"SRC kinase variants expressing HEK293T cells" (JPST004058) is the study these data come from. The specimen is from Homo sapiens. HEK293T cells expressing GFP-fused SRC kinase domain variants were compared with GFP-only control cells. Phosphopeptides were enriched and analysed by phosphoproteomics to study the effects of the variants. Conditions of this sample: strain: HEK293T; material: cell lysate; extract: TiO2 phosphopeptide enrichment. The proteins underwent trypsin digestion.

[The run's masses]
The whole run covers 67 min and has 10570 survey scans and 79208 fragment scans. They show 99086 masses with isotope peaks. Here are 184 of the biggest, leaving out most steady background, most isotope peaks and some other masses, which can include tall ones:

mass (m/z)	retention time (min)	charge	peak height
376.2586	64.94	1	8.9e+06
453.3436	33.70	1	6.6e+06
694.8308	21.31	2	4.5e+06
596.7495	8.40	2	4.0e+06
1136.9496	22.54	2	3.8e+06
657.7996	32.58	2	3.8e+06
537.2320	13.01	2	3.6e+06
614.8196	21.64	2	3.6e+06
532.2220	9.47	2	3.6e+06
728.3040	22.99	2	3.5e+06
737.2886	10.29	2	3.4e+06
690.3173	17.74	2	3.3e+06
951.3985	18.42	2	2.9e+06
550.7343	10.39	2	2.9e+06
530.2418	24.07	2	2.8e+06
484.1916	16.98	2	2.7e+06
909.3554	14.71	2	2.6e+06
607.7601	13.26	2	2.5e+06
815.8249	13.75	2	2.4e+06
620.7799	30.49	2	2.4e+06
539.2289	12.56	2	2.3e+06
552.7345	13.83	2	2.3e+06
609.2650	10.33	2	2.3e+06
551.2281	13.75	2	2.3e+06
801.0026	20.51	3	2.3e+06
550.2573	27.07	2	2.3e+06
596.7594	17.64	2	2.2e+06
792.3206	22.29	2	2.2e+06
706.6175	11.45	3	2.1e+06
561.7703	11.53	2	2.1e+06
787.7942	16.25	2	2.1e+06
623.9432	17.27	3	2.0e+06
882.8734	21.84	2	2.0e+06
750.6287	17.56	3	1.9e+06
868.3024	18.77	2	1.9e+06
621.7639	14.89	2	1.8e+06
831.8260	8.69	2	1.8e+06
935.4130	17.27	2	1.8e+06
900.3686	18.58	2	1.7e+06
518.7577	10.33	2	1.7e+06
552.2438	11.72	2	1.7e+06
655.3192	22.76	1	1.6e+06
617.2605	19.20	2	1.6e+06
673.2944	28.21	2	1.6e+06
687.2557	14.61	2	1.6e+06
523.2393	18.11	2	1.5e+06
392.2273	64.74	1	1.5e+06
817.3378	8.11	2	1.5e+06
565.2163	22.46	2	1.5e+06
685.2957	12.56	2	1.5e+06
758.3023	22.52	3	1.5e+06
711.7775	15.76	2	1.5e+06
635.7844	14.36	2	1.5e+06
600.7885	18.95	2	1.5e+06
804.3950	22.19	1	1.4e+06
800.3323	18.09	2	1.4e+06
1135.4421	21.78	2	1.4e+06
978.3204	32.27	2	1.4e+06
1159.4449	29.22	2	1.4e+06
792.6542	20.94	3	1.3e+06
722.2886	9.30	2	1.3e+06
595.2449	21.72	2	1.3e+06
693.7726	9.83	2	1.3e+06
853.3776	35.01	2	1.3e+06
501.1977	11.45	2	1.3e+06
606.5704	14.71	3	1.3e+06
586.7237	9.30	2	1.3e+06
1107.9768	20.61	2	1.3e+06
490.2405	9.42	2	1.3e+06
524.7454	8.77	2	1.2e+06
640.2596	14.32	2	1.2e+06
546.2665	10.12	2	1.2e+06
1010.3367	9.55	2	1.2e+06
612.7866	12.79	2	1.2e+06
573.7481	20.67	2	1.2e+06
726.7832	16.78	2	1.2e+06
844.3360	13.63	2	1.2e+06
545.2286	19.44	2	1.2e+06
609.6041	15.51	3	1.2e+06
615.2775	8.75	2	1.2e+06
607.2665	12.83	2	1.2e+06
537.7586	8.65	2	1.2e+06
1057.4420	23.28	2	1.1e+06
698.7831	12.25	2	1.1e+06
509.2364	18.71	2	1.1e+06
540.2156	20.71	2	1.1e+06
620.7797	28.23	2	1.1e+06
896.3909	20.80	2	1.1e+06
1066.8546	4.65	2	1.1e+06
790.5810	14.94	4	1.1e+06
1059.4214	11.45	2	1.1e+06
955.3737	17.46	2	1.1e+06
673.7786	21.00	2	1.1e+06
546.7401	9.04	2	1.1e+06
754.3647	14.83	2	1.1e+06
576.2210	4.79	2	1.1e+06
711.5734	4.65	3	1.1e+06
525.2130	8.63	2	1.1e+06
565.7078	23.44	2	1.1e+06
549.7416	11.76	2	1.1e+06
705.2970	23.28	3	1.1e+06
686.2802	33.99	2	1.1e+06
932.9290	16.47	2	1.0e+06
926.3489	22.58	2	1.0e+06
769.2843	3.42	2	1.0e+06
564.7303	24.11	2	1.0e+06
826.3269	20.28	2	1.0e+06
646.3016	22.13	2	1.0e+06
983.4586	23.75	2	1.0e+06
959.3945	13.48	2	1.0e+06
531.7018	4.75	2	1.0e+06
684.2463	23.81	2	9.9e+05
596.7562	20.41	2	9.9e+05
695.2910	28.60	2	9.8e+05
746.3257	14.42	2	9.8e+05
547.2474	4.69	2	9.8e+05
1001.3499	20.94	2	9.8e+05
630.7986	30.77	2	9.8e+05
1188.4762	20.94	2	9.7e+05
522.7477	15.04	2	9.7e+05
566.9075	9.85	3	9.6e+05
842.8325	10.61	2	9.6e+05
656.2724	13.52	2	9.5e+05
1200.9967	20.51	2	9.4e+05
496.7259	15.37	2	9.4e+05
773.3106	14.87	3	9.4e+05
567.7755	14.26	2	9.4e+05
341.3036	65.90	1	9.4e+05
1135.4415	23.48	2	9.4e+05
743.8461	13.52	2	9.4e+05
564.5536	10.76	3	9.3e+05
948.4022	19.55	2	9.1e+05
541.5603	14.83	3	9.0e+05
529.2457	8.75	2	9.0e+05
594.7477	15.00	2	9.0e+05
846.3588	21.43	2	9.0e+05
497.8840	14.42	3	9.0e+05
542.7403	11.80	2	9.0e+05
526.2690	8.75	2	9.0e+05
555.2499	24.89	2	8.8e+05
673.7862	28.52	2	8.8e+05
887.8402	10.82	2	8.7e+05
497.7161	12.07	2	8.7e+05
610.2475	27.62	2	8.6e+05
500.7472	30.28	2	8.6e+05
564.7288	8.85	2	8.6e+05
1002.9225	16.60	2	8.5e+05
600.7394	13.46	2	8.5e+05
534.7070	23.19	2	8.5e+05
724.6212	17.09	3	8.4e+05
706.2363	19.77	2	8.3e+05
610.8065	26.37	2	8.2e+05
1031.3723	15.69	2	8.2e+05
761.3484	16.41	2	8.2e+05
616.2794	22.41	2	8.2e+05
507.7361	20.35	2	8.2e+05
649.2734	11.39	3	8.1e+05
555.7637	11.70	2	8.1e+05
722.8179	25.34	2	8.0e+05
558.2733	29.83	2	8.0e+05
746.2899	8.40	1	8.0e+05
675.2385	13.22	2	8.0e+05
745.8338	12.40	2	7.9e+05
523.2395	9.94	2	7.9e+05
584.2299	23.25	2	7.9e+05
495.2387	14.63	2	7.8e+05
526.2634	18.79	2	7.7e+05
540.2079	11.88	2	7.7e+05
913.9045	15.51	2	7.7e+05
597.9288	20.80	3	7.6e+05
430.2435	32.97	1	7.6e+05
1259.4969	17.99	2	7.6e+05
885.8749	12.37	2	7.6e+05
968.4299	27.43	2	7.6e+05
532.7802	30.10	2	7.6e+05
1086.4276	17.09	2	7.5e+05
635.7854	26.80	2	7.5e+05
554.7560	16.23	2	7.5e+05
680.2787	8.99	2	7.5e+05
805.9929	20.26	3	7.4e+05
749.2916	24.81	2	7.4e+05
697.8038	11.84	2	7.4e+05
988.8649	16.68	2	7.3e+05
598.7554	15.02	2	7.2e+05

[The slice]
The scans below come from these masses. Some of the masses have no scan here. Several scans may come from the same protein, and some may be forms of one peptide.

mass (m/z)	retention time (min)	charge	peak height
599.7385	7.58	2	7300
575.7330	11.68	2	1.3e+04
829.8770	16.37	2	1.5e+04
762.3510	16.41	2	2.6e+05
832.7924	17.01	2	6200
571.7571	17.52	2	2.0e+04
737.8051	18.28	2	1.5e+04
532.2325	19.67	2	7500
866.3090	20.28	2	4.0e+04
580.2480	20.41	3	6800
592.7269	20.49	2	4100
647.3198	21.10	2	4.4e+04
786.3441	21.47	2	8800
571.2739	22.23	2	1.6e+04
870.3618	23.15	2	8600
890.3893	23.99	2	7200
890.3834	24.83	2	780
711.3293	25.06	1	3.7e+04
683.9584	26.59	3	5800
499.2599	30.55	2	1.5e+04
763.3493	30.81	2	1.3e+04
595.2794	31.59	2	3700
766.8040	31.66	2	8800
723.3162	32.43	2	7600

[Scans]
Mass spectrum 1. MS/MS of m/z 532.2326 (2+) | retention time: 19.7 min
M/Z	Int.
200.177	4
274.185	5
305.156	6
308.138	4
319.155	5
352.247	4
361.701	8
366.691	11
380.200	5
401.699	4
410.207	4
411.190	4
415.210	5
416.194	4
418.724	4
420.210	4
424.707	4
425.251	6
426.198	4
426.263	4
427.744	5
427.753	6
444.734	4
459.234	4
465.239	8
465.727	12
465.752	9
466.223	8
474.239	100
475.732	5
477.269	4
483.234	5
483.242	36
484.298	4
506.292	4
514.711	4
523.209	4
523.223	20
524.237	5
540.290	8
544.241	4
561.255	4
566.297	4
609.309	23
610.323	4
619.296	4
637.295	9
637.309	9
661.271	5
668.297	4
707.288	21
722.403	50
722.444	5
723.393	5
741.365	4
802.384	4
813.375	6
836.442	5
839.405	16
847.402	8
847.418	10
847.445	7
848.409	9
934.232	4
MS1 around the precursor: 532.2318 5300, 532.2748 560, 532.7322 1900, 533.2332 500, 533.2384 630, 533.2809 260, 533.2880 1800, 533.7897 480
Peak labels:
mz,ion
540.290,y4
707.288,y5
609.309,y5-H3PO4
305.156,y5-H3PO4(2+)
722.403,y6-H3PO4
361.701,y6-H3PO4(2+)
836.442,y7-H3PO4
418.724,y7-H3PO4(2+)
426.198,b4-H3PO4
483.242,precursor-H3PO4(2+)
523.223,precursor-H2O(2+)
Matches:
1. ENLS[+79.9663]DHLR	firm
Protein: NK-tumor recognition protein (NKTR, P30414)

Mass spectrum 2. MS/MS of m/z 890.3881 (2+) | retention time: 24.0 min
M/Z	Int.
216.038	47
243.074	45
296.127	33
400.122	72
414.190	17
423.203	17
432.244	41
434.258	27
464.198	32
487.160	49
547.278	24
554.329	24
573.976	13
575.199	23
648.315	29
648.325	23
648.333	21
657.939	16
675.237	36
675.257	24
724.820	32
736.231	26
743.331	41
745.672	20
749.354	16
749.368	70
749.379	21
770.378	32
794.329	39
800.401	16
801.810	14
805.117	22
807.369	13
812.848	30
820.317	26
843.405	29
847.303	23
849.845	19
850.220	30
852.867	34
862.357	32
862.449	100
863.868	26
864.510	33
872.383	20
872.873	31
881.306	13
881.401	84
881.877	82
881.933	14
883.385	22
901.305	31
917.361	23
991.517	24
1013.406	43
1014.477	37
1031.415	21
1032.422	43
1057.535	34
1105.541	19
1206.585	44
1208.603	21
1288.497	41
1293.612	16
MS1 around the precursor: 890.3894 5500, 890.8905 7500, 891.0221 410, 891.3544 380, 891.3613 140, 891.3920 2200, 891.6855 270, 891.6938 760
Peak labels:
mz,ion
432.244,y4
547.278,y5
648.315,y6
749.368,y7
862.449,y8
1105.541,y10
1206.585,y11
1293.612,y12
400.122,b3
487.160,b4
675.237,b6
1031.415,b9
852.867,y15-H2O(2+)
901.305,b8-NH3
1013.406,b9-H2O
881.877,precursor-NH3(2+)
Matches:
1. GVY[+79.9663]SSTNELTTDSTPK	firm
Protein: NEDD4-binding protein 1 (N4BP1, O75113)

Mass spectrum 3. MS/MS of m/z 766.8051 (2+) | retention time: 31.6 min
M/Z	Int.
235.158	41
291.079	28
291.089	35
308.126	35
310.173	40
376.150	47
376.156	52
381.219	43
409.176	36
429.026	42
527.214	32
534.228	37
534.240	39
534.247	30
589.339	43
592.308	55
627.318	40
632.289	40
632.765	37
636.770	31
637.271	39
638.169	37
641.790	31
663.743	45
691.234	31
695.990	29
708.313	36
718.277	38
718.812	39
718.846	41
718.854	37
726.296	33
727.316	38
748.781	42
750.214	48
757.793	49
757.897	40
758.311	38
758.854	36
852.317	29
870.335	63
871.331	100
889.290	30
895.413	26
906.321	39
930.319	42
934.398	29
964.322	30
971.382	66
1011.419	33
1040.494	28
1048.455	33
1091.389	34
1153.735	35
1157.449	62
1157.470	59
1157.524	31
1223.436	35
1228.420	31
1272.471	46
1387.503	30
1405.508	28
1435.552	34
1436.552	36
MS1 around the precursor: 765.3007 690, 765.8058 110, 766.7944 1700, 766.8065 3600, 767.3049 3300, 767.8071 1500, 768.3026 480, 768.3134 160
Peak labels:
mz,ion
310.173,y2
870.335,y6
971.382,y7
1157.449,y8
1272.471,y9
1435.552,y10
718.277,y10(2+)
376.150,b3
906.321,b6
1223.436,b9
852.317,y6-H2O
757.793,precursor-H2O(2+)
1436.552,y10 M+1
Matches:
1. PYDWTY[+79.9663]TTDYK	firm
Protein: TIP41-like protein (TIPRL, O75663)

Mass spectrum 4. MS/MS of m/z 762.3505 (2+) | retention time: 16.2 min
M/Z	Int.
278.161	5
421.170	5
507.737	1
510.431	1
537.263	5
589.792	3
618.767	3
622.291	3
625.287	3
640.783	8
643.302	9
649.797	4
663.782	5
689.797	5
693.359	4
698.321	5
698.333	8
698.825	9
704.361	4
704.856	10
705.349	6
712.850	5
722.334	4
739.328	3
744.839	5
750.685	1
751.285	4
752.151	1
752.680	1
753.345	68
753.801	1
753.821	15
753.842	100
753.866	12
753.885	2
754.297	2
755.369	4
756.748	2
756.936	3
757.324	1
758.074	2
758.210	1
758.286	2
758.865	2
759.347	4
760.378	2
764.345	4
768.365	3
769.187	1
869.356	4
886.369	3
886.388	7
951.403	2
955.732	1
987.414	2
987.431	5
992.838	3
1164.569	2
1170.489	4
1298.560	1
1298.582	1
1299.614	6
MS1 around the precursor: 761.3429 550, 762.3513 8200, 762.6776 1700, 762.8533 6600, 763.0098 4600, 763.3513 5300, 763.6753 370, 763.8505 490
Peak labels:
mz,ion
643.302,y4
886.388,y6
987.431,y7
1298.582,y10
649.797,y10(2+)
698.321,y11(2+)
537.263,b5
625.287,y4-H2O
869.356,y6-NH3
640.783,y10-H2O(2+)
689.797,y11-NH3(2+)
421.170,b4-NH3
753.345,precursor-H2O(2+)
753.842,precursor-NH3(2+)
Matches:
1. QPPDVTENPY[+79.9663]RK	good
Protein: CWF19-like protein 1 (CWF19L1, Q69YN2)

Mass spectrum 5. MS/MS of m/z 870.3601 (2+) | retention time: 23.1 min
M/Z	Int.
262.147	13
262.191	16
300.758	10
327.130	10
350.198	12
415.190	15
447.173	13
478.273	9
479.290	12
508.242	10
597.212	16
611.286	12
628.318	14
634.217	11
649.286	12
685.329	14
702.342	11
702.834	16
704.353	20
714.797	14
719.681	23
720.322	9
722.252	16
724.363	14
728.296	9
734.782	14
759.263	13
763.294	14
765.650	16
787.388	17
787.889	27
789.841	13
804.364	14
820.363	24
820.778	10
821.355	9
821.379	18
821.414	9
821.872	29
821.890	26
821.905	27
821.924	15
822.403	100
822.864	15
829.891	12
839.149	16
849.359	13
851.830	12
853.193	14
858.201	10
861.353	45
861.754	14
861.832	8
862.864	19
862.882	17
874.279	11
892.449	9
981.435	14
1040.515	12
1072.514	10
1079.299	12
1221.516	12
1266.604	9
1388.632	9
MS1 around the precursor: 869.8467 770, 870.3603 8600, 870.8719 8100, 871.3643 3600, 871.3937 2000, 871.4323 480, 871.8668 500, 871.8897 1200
Peak labels:
mz,ion
262.147,y2
704.353,y6
1221.516,y11
763.294,y13(2+)
634.217,b5
787.388,y7-H2O
821.379,precursor-H3PO4(2+)
861.353,precursor-H2O(2+)
861.832,precursor-NH3(2+)
Matches:
1. TLHS[+79.9663]DDEGTVLDDSR	good
Protein: AH receptor-interacting protein (AIP, O00170)

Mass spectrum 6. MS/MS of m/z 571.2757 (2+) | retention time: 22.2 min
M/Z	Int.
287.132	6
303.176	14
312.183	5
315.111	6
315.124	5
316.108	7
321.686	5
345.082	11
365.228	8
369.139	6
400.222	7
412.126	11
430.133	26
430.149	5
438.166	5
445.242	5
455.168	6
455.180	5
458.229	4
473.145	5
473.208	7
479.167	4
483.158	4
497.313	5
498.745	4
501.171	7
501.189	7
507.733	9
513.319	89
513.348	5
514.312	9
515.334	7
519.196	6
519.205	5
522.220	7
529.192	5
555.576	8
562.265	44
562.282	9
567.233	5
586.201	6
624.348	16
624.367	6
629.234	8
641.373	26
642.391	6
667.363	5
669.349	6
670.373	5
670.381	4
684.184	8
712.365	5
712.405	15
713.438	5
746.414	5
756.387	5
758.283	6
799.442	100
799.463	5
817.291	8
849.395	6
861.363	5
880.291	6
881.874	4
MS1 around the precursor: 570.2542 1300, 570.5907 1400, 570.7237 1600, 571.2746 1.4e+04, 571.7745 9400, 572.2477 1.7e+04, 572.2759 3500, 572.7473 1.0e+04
Peak labels:
mz,ion
303.176,y3
513.319,y5
641.373,y6
712.405,y7
799.442,y8
400.222,y8(2+)
430.133,b3
501.171,b4
629.234,b5
624.348,y6-NH3
412.126,b3-H2O
483.158,b4-H2O
315.111,a2
562.265,precursor-H2O(2+)
287.132,int SAQ
Matches:
1. Y[+79.9663]VSAQPLAGR	firm
Protein: Gamma-tubulin complex component 2 (TUBGCP2, Q9BSJ2)

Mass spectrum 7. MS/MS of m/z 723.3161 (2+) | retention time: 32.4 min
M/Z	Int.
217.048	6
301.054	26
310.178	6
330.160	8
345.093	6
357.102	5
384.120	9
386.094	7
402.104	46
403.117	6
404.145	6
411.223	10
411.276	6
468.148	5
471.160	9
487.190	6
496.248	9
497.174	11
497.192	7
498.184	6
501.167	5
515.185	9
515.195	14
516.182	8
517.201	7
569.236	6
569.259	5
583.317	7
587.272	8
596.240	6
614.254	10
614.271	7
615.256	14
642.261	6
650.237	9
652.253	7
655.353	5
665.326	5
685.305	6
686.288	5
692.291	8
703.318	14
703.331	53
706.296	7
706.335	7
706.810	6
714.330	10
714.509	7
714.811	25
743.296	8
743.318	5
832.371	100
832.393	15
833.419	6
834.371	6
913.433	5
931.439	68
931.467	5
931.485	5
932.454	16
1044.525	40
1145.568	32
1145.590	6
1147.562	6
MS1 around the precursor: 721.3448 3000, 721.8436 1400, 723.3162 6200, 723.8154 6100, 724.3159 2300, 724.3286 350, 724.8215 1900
Peak labels:
mz,ion
310.178,y2
411.223,y3
703.331,y5
832.371,y6
931.439,y7
1044.525,y8
1145.568,y9
301.054,b2
402.104,b3
515.185,b4
614.254,b5
743.296,b6
913.433,y7-H2O
686.288,y10-NH3(2+)
497.174,b4-H2O
596.240,b5-H2O
487.190,a4
714.811,precursor-NH3(2+)
Matches:
1. GY[+79.9663]TLVEYETYK	firm
Protein: RNA-binding protein 8A (RBM8A, Q9Y5S9)

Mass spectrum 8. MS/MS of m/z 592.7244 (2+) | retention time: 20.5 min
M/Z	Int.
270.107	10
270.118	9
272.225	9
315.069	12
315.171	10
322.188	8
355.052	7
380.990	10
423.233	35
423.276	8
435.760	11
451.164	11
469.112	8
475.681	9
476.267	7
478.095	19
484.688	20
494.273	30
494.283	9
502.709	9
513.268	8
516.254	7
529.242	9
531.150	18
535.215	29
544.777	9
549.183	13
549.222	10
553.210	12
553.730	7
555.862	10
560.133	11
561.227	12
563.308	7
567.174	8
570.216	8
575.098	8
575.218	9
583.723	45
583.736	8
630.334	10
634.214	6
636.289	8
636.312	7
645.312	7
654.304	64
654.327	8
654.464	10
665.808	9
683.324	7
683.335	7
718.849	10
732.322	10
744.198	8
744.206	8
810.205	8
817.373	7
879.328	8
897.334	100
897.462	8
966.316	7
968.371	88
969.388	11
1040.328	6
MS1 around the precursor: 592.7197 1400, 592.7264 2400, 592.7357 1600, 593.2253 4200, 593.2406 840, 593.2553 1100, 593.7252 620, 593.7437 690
Peak labels:
mz,ion
322.188,y2
423.233,y3
494.273,y4
654.304,y5
897.334,y6
968.371,y7
484.688,y7(2+)
535.215,y8(2+)
531.150,b4
476.267,y4-H2O
636.289,y5-H2O
879.328,y6-H2O
475.681,y7-H2O(2+)
270.107,b3-H2O
744.206,b6-H2O
583.723,precursor-H2O(2+)
Matches:
1. DTAY[+79.9663]C[+57.0215]ATFR	firm
Protein: U3 small nucleolar RNA-associated protein 15 homolog (UTP15, Q8TED0)

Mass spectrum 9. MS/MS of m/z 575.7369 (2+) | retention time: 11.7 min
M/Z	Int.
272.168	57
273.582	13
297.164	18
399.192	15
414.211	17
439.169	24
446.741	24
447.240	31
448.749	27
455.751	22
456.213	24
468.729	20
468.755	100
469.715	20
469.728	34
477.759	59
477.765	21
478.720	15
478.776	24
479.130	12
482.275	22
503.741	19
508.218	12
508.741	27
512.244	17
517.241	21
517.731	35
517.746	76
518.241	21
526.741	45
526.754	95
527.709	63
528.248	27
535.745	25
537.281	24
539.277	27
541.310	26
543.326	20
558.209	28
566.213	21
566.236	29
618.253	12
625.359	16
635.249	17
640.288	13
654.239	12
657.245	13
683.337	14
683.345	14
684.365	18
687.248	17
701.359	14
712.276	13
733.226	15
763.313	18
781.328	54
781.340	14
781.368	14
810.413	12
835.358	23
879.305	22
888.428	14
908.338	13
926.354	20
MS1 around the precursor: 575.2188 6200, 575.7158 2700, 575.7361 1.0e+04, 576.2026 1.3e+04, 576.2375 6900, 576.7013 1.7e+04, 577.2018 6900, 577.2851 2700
Peak labels:
mz,ion
272.168,y2
439.169,y3
879.305,b7
541.310,y5-H3PO4
414.211,b4-H3PO4
781.328,b7-H3PO4
526.754,precursor-H3PO4(2+)
Matches:
1. RSTS[+79.9663]LSS[+79.9663]PR	tentative
2. RS[+79.9663]TSLSS[+79.9663]PR	speculative
3. RST[+79.9663]SLSS[+79.9663]PR	speculative
Protein: E3 ubiquitin-protein ligase Topors (TOPORS, Q9NS56)

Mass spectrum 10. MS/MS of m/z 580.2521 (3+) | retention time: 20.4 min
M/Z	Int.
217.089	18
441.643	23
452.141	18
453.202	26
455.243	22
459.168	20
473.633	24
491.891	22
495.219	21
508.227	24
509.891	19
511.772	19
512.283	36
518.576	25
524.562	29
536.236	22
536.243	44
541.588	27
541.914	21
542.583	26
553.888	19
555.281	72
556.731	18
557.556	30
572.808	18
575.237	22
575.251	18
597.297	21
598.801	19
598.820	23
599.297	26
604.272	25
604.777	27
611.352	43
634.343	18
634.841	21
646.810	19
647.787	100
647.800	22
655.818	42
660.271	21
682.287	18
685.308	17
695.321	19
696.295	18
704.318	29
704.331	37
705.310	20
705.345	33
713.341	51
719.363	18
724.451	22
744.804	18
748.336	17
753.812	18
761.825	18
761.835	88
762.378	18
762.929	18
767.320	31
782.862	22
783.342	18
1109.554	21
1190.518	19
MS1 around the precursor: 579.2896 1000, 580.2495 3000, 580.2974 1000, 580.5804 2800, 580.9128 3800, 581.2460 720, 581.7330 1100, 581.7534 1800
Peak labels:
mz,ion
512.283,y4
611.352,y5
604.272,y10(2+)
647.787,y11(2+)
761.835,y13(2+)
508.227,y13(3+)
495.219,y8-NH3(2+)
511.772,y9-H3PO4(2+)
1109.554,y10-H3PO4
1190.518,y10-NH3
555.281,y10-H3PO4(2+)
598.801,y11-H3PO4(2+)
655.818,y12-H3PO4(2+)
696.295,y12-NH3(2+)
604.777,y10(2+) M+1
Matches:
1. SENNSSNS[+79.9663]DIVHVEK	good
2. SENNSS[+79.9663]NSDIVHVEK	speculative
Protein: Bcl-2-like protein 13 (BCL2L13, Q9BXK5)

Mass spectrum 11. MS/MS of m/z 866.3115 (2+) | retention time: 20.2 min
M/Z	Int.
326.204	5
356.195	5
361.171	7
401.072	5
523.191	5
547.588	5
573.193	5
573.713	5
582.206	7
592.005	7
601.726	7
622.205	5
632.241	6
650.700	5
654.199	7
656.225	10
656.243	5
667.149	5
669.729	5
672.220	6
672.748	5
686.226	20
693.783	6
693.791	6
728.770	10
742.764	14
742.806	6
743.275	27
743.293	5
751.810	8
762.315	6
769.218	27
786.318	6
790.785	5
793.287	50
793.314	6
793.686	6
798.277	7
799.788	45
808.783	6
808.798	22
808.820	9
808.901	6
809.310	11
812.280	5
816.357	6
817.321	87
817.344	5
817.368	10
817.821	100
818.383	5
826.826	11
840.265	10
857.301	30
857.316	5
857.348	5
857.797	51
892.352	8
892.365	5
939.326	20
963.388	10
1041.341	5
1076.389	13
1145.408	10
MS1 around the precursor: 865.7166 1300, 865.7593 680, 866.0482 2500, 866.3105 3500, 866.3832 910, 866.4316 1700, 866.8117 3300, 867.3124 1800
Peak labels:
mz,ion
361.171,y3
656.225,y6
793.287,y7
892.352,y8
963.388,y9
654.199,b5
769.218,b6
840.265,b7
939.326,b8
1076.389,b9
622.205,b10(2+)
650.700,b11(2+)
686.226,b12(2+)
742.764,b13(2+)
799.788,b14(2+)
1145.408,b10-H3PO4
601.726,b11-H3PO4(2+)
693.783,b13-H3PO4(2+)
790.785,b14-H2O(2+)
817.321,precursor-H3PO4(2+)
857.301,precursor-H2O(2+)
857.797,precursor-NH3(2+)
356.195,int GALN
817.821,precursor-H3PO4(2+) M+1
Matches:
1. HGSY[+79.9663]EDAVHS[+79.9663]GALND	firm
Protein: T-complex protein 1 subunit alpha (TCP1, P17987)

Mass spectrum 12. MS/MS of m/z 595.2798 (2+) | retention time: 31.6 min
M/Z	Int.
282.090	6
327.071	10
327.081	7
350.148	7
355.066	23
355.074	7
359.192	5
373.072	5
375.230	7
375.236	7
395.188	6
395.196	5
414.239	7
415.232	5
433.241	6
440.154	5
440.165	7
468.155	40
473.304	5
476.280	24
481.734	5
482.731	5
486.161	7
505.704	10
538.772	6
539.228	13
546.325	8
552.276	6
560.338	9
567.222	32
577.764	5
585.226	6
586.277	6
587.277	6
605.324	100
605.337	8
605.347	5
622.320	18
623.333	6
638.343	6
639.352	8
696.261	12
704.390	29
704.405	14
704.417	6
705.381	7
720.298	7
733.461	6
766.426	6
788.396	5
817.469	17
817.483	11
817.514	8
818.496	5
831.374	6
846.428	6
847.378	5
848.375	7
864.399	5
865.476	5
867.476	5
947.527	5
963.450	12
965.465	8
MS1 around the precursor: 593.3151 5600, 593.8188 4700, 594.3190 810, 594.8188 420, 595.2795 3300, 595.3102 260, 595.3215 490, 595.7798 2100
Peak labels:
mz,ion
375.236,y3
476.280,y4
605.324,y5
704.390,y6
817.483,y7
486.161,b3
585.226,b4
355.066,b2-H2O
468.155,b3-H2O
567.222,b4-H2O
696.261,b5-H2O
586.277,precursor-H2O(2+)
Matches:
1. EY[+79.9663]LVETSLR	firm
Protein: Mesoderm induction early response protein 3 (MIER3, Q7Z3K6)

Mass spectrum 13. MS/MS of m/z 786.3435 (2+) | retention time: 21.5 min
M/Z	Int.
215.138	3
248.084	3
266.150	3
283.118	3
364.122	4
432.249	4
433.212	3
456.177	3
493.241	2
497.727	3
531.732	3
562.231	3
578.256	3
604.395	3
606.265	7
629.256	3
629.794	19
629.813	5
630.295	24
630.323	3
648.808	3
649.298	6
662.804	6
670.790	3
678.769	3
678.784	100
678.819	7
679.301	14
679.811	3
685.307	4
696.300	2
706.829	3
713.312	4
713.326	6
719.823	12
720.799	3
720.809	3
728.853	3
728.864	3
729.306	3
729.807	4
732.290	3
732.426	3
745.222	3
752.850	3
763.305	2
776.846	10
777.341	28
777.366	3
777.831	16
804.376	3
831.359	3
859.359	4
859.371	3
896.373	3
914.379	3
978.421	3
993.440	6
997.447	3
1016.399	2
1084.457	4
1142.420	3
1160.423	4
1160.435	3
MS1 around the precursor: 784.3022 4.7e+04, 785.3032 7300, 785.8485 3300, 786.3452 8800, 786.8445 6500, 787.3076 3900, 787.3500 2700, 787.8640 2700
Against scan 11, the neutral mass is about 159.94 Da lighter. Shifted by that mass, divided by the ion's charge: that scan's b12(2+) to 606.265, b13(2+) to 662.804, b14(2+) to 719.823.
Peak labels:
mz,ion
248.084,y2
713.326,y7
859.359,b8
606.265,b12(2+)
662.804,b13(2+)
719.823,b14(2+)
696.300,y7-NH3
433.212,y9-H2O(2+)
978.421,b9-H2O
777.341,precursor-H2O(2+)
777.831,precursor-NH3(2+)
Matches:
1. HGSYEDAVHSGALND	good
Protein: T-complex protein 1 subunit alpha (TCP1, P17987)

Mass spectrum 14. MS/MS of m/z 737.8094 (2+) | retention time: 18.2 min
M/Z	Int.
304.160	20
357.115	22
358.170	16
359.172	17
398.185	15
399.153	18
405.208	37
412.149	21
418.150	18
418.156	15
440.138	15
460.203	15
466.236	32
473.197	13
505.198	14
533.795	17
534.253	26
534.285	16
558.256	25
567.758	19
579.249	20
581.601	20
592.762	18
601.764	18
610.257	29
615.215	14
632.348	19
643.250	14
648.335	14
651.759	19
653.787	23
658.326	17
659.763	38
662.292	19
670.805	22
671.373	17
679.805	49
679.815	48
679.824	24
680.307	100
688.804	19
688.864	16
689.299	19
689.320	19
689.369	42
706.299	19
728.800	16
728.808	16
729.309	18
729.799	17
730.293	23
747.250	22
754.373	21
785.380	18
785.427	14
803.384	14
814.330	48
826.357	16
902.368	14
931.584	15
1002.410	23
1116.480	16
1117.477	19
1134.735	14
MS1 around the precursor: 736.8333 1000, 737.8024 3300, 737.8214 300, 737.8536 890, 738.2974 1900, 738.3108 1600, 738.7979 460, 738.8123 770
Peak labels:
mz,ion
304.160,y2
405.208,y3
534.253,y4
814.330,y6
1002.410,y8
659.763,y11(2+)
358.170,b4
473.197,b5
399.153,y6-NH3(2+)
803.384,y7-H3PO4
730.293,b8-H3PO4
728.800,precursor-H2O(2+)
418.156,int SNDT
Matches:
1. GVSNDTSS[+79.9663]LETER	fair
2. GVSNDTS[+79.9663]SLETER	speculative
Protein: Histone-lysine N-methyltransferase EHMT2 (EHMT2, Q96KQ7)

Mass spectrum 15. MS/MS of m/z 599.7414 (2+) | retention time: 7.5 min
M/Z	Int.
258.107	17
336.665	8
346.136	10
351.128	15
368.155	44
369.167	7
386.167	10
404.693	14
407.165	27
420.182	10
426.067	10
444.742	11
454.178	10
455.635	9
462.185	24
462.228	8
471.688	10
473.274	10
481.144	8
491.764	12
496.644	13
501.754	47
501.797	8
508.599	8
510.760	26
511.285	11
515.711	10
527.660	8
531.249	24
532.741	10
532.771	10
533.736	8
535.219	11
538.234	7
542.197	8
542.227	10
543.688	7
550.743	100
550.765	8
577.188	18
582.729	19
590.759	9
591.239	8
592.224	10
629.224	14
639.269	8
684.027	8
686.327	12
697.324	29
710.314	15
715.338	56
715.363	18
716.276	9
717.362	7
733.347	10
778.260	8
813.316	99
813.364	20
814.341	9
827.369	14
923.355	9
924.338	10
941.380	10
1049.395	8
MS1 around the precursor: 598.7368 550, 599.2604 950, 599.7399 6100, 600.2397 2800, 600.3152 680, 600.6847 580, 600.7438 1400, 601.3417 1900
Peak labels:
mz,ion
542.197,y4
629.224,y5
813.316,y7
407.165,y7(2+)
941.380,y8
535.219,y9(2+)
258.107,b2
386.167,b3
531.249,y5-H3PO4
715.338,y7-H3PO4
923.355,y8-H2O
924.338,y8-NH3
462.185,y8-H2O(2+)
368.155,b3-H2O
639.269,b6-H2O
710.314,b7-H2O
550.743,precursor-H3PO4(2+)
591.239,precursor-NH3(2+)
Matches:
1. EQQPSSAS[+79.9663]ER	fair
2. EQQPSS[+79.9663]ASER	speculative
Protein: Nucleoprotein TPR (TPR, P12270)

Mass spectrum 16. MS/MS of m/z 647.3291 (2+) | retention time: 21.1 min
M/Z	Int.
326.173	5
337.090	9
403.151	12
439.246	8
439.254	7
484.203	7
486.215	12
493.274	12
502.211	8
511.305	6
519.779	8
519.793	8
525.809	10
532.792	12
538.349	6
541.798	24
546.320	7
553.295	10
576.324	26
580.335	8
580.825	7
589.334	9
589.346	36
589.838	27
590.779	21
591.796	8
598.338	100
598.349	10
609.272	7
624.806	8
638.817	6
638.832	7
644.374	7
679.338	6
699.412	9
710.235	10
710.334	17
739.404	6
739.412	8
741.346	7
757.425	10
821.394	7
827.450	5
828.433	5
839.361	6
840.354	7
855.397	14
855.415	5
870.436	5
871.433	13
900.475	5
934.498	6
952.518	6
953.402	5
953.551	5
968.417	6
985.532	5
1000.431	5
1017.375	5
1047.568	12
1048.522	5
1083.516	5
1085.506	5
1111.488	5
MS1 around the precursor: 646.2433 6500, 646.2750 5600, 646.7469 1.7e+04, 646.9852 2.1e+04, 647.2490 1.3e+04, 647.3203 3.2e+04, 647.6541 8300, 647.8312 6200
Peak labels:
mz,ion
741.346,y6
855.397,y7
1083.516,y9
590.779,y10(2+)
439.254,b4
553.295,b5
757.425,y7-H3PO4
953.402,y8-NH3
985.532,y9-H3PO4
493.274,y9-H3PO4(2+)
541.798,y10-H3PO4(2+)
952.518,b9-H3PO4
598.338,precursor-H3PO4(2+)
638.817,precursor-NH3(2+)
Matches:
1. LPLDNKTS[+79.9663]TPK	tentative
2. LPLDNKTST[+79.9663]PK	speculative
3. LPLDNKT[+79.9663]STPK	speculative
Protein: Protein bicaudal D homolog 2 (BICD2, Q8TD16)

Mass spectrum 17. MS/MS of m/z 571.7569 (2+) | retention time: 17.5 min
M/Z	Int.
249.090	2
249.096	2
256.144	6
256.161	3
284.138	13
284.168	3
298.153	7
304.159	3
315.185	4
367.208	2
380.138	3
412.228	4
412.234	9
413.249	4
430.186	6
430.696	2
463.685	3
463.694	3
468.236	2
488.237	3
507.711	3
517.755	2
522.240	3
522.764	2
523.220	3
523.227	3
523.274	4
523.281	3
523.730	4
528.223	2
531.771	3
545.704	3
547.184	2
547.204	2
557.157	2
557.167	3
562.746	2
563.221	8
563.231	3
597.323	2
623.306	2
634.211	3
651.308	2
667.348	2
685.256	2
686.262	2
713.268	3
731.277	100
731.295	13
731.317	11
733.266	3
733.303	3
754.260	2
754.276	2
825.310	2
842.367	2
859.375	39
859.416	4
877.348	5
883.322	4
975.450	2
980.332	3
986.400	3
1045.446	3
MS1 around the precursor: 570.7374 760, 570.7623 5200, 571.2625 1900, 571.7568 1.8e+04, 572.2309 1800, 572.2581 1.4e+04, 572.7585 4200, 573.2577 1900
Peak labels:
mz,ion
304.159,y2
547.184,y3
634.211,y4
731.277,y5
859.375,y6
430.186,y6(2+)
1045.446,y7
523.227,y7(2+)
284.138,b2
412.234,b3
713.268,y5-H2O
256.144,a2
522.764,precursor-H3PO4(2+)
562.746,precursor-H2O(2+)
563.231,precursor-NH3(2+)
Matches:
1. PWKPSY[+79.9663]ER	good
Protein: NK-tumor recognition protein (NKTR, P30414)

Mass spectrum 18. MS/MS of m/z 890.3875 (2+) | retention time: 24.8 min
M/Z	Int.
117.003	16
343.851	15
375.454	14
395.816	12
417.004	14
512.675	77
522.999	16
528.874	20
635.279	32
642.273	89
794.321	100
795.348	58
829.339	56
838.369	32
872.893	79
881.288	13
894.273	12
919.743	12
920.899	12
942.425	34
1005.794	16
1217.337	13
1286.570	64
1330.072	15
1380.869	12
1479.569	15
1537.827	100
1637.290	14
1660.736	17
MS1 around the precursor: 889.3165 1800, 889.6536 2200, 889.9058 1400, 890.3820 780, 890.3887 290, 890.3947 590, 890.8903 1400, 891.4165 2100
Peak labels:
mz,ion
829.339,y7
942.425,y8
1286.570,y11
838.369,b8
Matches:
1. GVYSSTNELTTDST[+79.9663]PK	speculative
2. GVYSSTNELTTDS[+79.9663]TPK	speculative
Protein: NEDD4-binding protein 1 (N4BP1, O75113), if the peptide is right

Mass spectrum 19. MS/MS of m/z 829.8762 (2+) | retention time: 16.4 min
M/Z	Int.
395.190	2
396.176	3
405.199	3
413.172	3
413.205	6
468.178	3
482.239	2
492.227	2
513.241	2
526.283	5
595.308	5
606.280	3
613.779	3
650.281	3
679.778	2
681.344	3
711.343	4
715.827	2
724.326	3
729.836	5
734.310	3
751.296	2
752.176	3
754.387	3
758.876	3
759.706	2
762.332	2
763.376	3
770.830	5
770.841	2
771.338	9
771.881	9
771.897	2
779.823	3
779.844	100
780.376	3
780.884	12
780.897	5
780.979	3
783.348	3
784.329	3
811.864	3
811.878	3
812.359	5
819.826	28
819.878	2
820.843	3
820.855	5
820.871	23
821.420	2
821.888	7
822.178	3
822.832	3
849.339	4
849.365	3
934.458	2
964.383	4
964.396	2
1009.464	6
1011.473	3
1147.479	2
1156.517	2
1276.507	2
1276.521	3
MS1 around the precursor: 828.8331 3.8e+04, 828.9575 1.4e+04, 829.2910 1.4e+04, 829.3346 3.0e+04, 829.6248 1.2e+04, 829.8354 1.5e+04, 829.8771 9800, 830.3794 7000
Peak labels:
mz,ion
613.779,b11(2+)
770.841,y14-NH3(2+)
820.871,precursor-H2O(2+)
Matches:
1. TPTSQHNTMEVDGNK	tentative
Protein: Transcription factor SOX-5 (SOX5, P35711), if the peptide is right

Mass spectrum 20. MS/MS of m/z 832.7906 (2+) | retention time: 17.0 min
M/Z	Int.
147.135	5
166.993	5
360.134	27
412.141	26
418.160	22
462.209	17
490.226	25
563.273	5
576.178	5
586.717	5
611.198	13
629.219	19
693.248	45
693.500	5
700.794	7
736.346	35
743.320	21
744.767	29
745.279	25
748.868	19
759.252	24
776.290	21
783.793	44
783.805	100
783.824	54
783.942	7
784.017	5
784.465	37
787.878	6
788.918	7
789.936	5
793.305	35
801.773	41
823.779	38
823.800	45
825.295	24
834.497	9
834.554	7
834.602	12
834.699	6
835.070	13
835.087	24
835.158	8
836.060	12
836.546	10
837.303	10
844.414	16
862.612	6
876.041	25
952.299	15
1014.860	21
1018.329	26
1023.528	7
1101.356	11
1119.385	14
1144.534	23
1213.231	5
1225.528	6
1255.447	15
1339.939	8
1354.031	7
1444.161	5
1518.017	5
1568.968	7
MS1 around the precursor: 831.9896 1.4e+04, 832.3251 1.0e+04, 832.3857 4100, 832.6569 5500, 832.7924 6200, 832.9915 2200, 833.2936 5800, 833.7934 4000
Peak labels:
mz,ion
776.290,y6
462.209,b4
629.219,b5
1018.329,b8
1119.385,b9
693.248,b11(2+)
611.198,b5-H2O
1101.356,b9-H2O
783.805,precursor-H3PO4(2+)
823.779,precursor-H2O(2+)
Matches:
1. RSSMS[+79.9663]MEETEHTC[+57.0215]	fair
2. RSS[+79.9663]MSMEETEHTC[+57.0215]	speculative
3. RS[+79.9663]SMSMEETEHTC[+57.0215]	speculative
Protein: Microphthalmia-associated transcription factor (MITF, O75030)

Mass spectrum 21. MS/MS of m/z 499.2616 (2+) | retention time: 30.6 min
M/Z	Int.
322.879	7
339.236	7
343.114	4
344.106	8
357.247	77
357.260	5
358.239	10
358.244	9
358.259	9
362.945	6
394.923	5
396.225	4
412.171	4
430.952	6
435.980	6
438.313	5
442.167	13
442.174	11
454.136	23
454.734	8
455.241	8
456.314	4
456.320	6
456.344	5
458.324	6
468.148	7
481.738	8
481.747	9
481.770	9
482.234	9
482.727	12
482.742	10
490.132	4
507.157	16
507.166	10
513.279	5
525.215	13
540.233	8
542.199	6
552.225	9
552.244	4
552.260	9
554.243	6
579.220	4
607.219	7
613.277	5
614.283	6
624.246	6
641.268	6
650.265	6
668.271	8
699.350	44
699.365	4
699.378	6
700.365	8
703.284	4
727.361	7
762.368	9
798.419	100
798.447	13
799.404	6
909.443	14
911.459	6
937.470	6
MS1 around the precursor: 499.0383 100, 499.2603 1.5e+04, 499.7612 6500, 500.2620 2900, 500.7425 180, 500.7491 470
Peak labels:
mz,ion
357.247,y3
456.320,y4
699.350,y5
798.419,y6
542.199,b4
641.268,b5
339.236,y3-H2O
909.443,y7-NH3
624.246,b5-NH3
613.277,a5
442.174,int VY[+79.9663]V
Matches:
1. AQVY[+79.9663]VPLK	firm
Protein: Kinetochore protein NDC80 homolog (NDC80, O14777)

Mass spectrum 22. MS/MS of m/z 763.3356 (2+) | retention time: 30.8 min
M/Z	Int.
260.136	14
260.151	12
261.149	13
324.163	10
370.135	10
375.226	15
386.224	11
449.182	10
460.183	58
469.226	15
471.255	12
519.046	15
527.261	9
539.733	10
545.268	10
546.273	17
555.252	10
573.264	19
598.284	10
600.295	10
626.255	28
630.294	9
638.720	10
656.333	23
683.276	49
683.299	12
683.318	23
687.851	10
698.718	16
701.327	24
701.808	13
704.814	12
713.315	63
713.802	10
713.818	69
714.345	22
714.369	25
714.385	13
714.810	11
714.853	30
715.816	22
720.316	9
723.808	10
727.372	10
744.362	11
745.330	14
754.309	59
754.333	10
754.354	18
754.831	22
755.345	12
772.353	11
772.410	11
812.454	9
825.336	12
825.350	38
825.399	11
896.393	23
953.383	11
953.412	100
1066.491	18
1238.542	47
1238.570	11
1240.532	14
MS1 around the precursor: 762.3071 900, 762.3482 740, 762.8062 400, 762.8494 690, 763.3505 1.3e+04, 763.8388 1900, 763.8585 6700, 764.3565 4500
Peak labels:
mz,ion
626.255,y6
683.276,y7
754.309,y8
825.350,y9
896.393,y10
953.412,y11
1066.491,y12
1238.542,y14
460.183,b4
573.264,b5
630.294,b6
701.327,b7
772.353,b8
471.255,y5-H3PO4
656.333,y8-H3PO4
727.372,y9-H3PO4
555.252,b5-H2O
683.318,b7-H2O
754.354,b8-H2O
825.399,b9-H2O
260.136,a2
545.268,a5
744.362,a8
714.345,precursor-H3PO4(2+)
754.333,precursor-H2O(2+)
754.831,precursor-NH3(2+)
Matches:
1. TWGDLGAAAGGGTPS[+79.9663]K	tentative
2. TWGDLGAAAGGGT[+79.9663]PSK	tentative
Protein: cAMP-dependent protein kinase type II-beta regulatory subunit (PRKAR2B, P31323)

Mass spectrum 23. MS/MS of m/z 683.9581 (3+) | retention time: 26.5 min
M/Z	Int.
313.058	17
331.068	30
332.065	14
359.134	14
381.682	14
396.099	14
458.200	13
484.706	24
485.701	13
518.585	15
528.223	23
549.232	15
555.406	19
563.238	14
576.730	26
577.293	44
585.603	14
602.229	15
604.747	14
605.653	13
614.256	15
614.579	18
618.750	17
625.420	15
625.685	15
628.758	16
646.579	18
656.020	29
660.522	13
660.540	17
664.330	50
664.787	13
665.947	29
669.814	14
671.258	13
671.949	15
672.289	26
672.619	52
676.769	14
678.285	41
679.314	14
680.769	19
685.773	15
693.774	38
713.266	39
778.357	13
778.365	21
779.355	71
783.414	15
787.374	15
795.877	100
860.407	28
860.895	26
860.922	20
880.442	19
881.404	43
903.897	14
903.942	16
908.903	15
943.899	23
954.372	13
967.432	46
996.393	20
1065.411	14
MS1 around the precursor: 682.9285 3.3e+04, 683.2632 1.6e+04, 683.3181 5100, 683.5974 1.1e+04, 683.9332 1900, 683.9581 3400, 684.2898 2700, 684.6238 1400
Peak labels:
mz,ion
577.293,y5
664.330,y6
779.355,y7
967.432,y9
795.877,y14(2+)
860.407,y15(2+)
331.068,b2
713.266,b5
996.393,b7
693.774,b11(2+)
787.374,y14-NH3(2+)
313.058,b2-H2O
1065.411,b8-H2O
576.730,b9-H2O(2+)
678.285,precursor-NH3(3+)
Matches:
1. Y[+79.9663]SEPRPWSSTDSDSSLR	good
Protein: R3H domain-containing protein 1 (R3HDM1, Q15032)

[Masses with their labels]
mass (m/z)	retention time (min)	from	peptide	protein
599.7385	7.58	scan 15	EQQPSSAS[+79.9663]ER (site uncertain)	TPR
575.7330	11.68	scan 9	RSTS[+79.9663]LSS[+79.9663]PR (site uncertain)	TOPORS
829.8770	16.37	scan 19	TPTSQHNTMEVDGNK (uncertain)	SOX5, if the peptide is right
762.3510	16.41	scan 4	QPPDVTENPY[+79.9663]RK	CWF19L1
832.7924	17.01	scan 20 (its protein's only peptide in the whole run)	RSSMS[+79.9663]MEETEHTC[+57.0215] (site uncertain)	MITF (rests on one peptide)
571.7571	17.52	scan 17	PWKPSY[+79.9663]ER	NKTR
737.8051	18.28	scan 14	GVSNDTSS[+79.9663]LETER (site uncertain)	EHMT2
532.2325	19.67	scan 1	ENLS[+79.9663]DHLR	NKTR
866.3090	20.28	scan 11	HGSY[+79.9663]EDAVHS[+79.9663]GALND	TCP1
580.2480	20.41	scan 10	SENNSSNS[+79.9663]DIVHVEK (site uncertain)	BCL2L13
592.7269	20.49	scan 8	DTAY[+79.9663]C[+57.0215]ATFR	UTP15
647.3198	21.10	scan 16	LPLDNKTS[+79.9663]TPK (site uncertain)	BICD2
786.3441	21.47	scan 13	HGSYEDAVHSGALND	TCP1
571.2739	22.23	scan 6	Y[+79.9663]VSAQPLAGR	TUBGCP2
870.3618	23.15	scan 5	TLHS[+79.9663]DDEGTVLDDSR	AIP
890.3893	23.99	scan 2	GVY[+79.9663]SSTNELTTDSTPK	N4BP1
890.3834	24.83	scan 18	GVYSSTNELTTDST[+79.9663]PK (only a guess)	N4BP1, if the peptide is right
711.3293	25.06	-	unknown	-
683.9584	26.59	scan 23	Y[+79.9663]SEPRPWSSTDSDSSLR	R3HDM1
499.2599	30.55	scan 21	AQVY[+79.9663]VPLK	NDC80
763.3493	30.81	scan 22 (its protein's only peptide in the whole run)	TWGDLGAAAGGGTPS[+79.9663]K (site uncertain)	PRKAR2B (rests on one peptide)
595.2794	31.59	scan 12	EY[+79.9663]LVETSLR	MIER3
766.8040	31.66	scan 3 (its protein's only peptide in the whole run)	PYDWTY[+79.9663]TTDYK	TIPRL (rests on one peptide)
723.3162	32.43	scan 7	GY[+79.9663]TLVEYETYK	RBM8A

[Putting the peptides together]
- Scans 1 and 17: 2 peptides of NK-tumor recognition protein (NKTR, P30414). These scans cover residues 625-632 and 863-870 of its 1462 residues.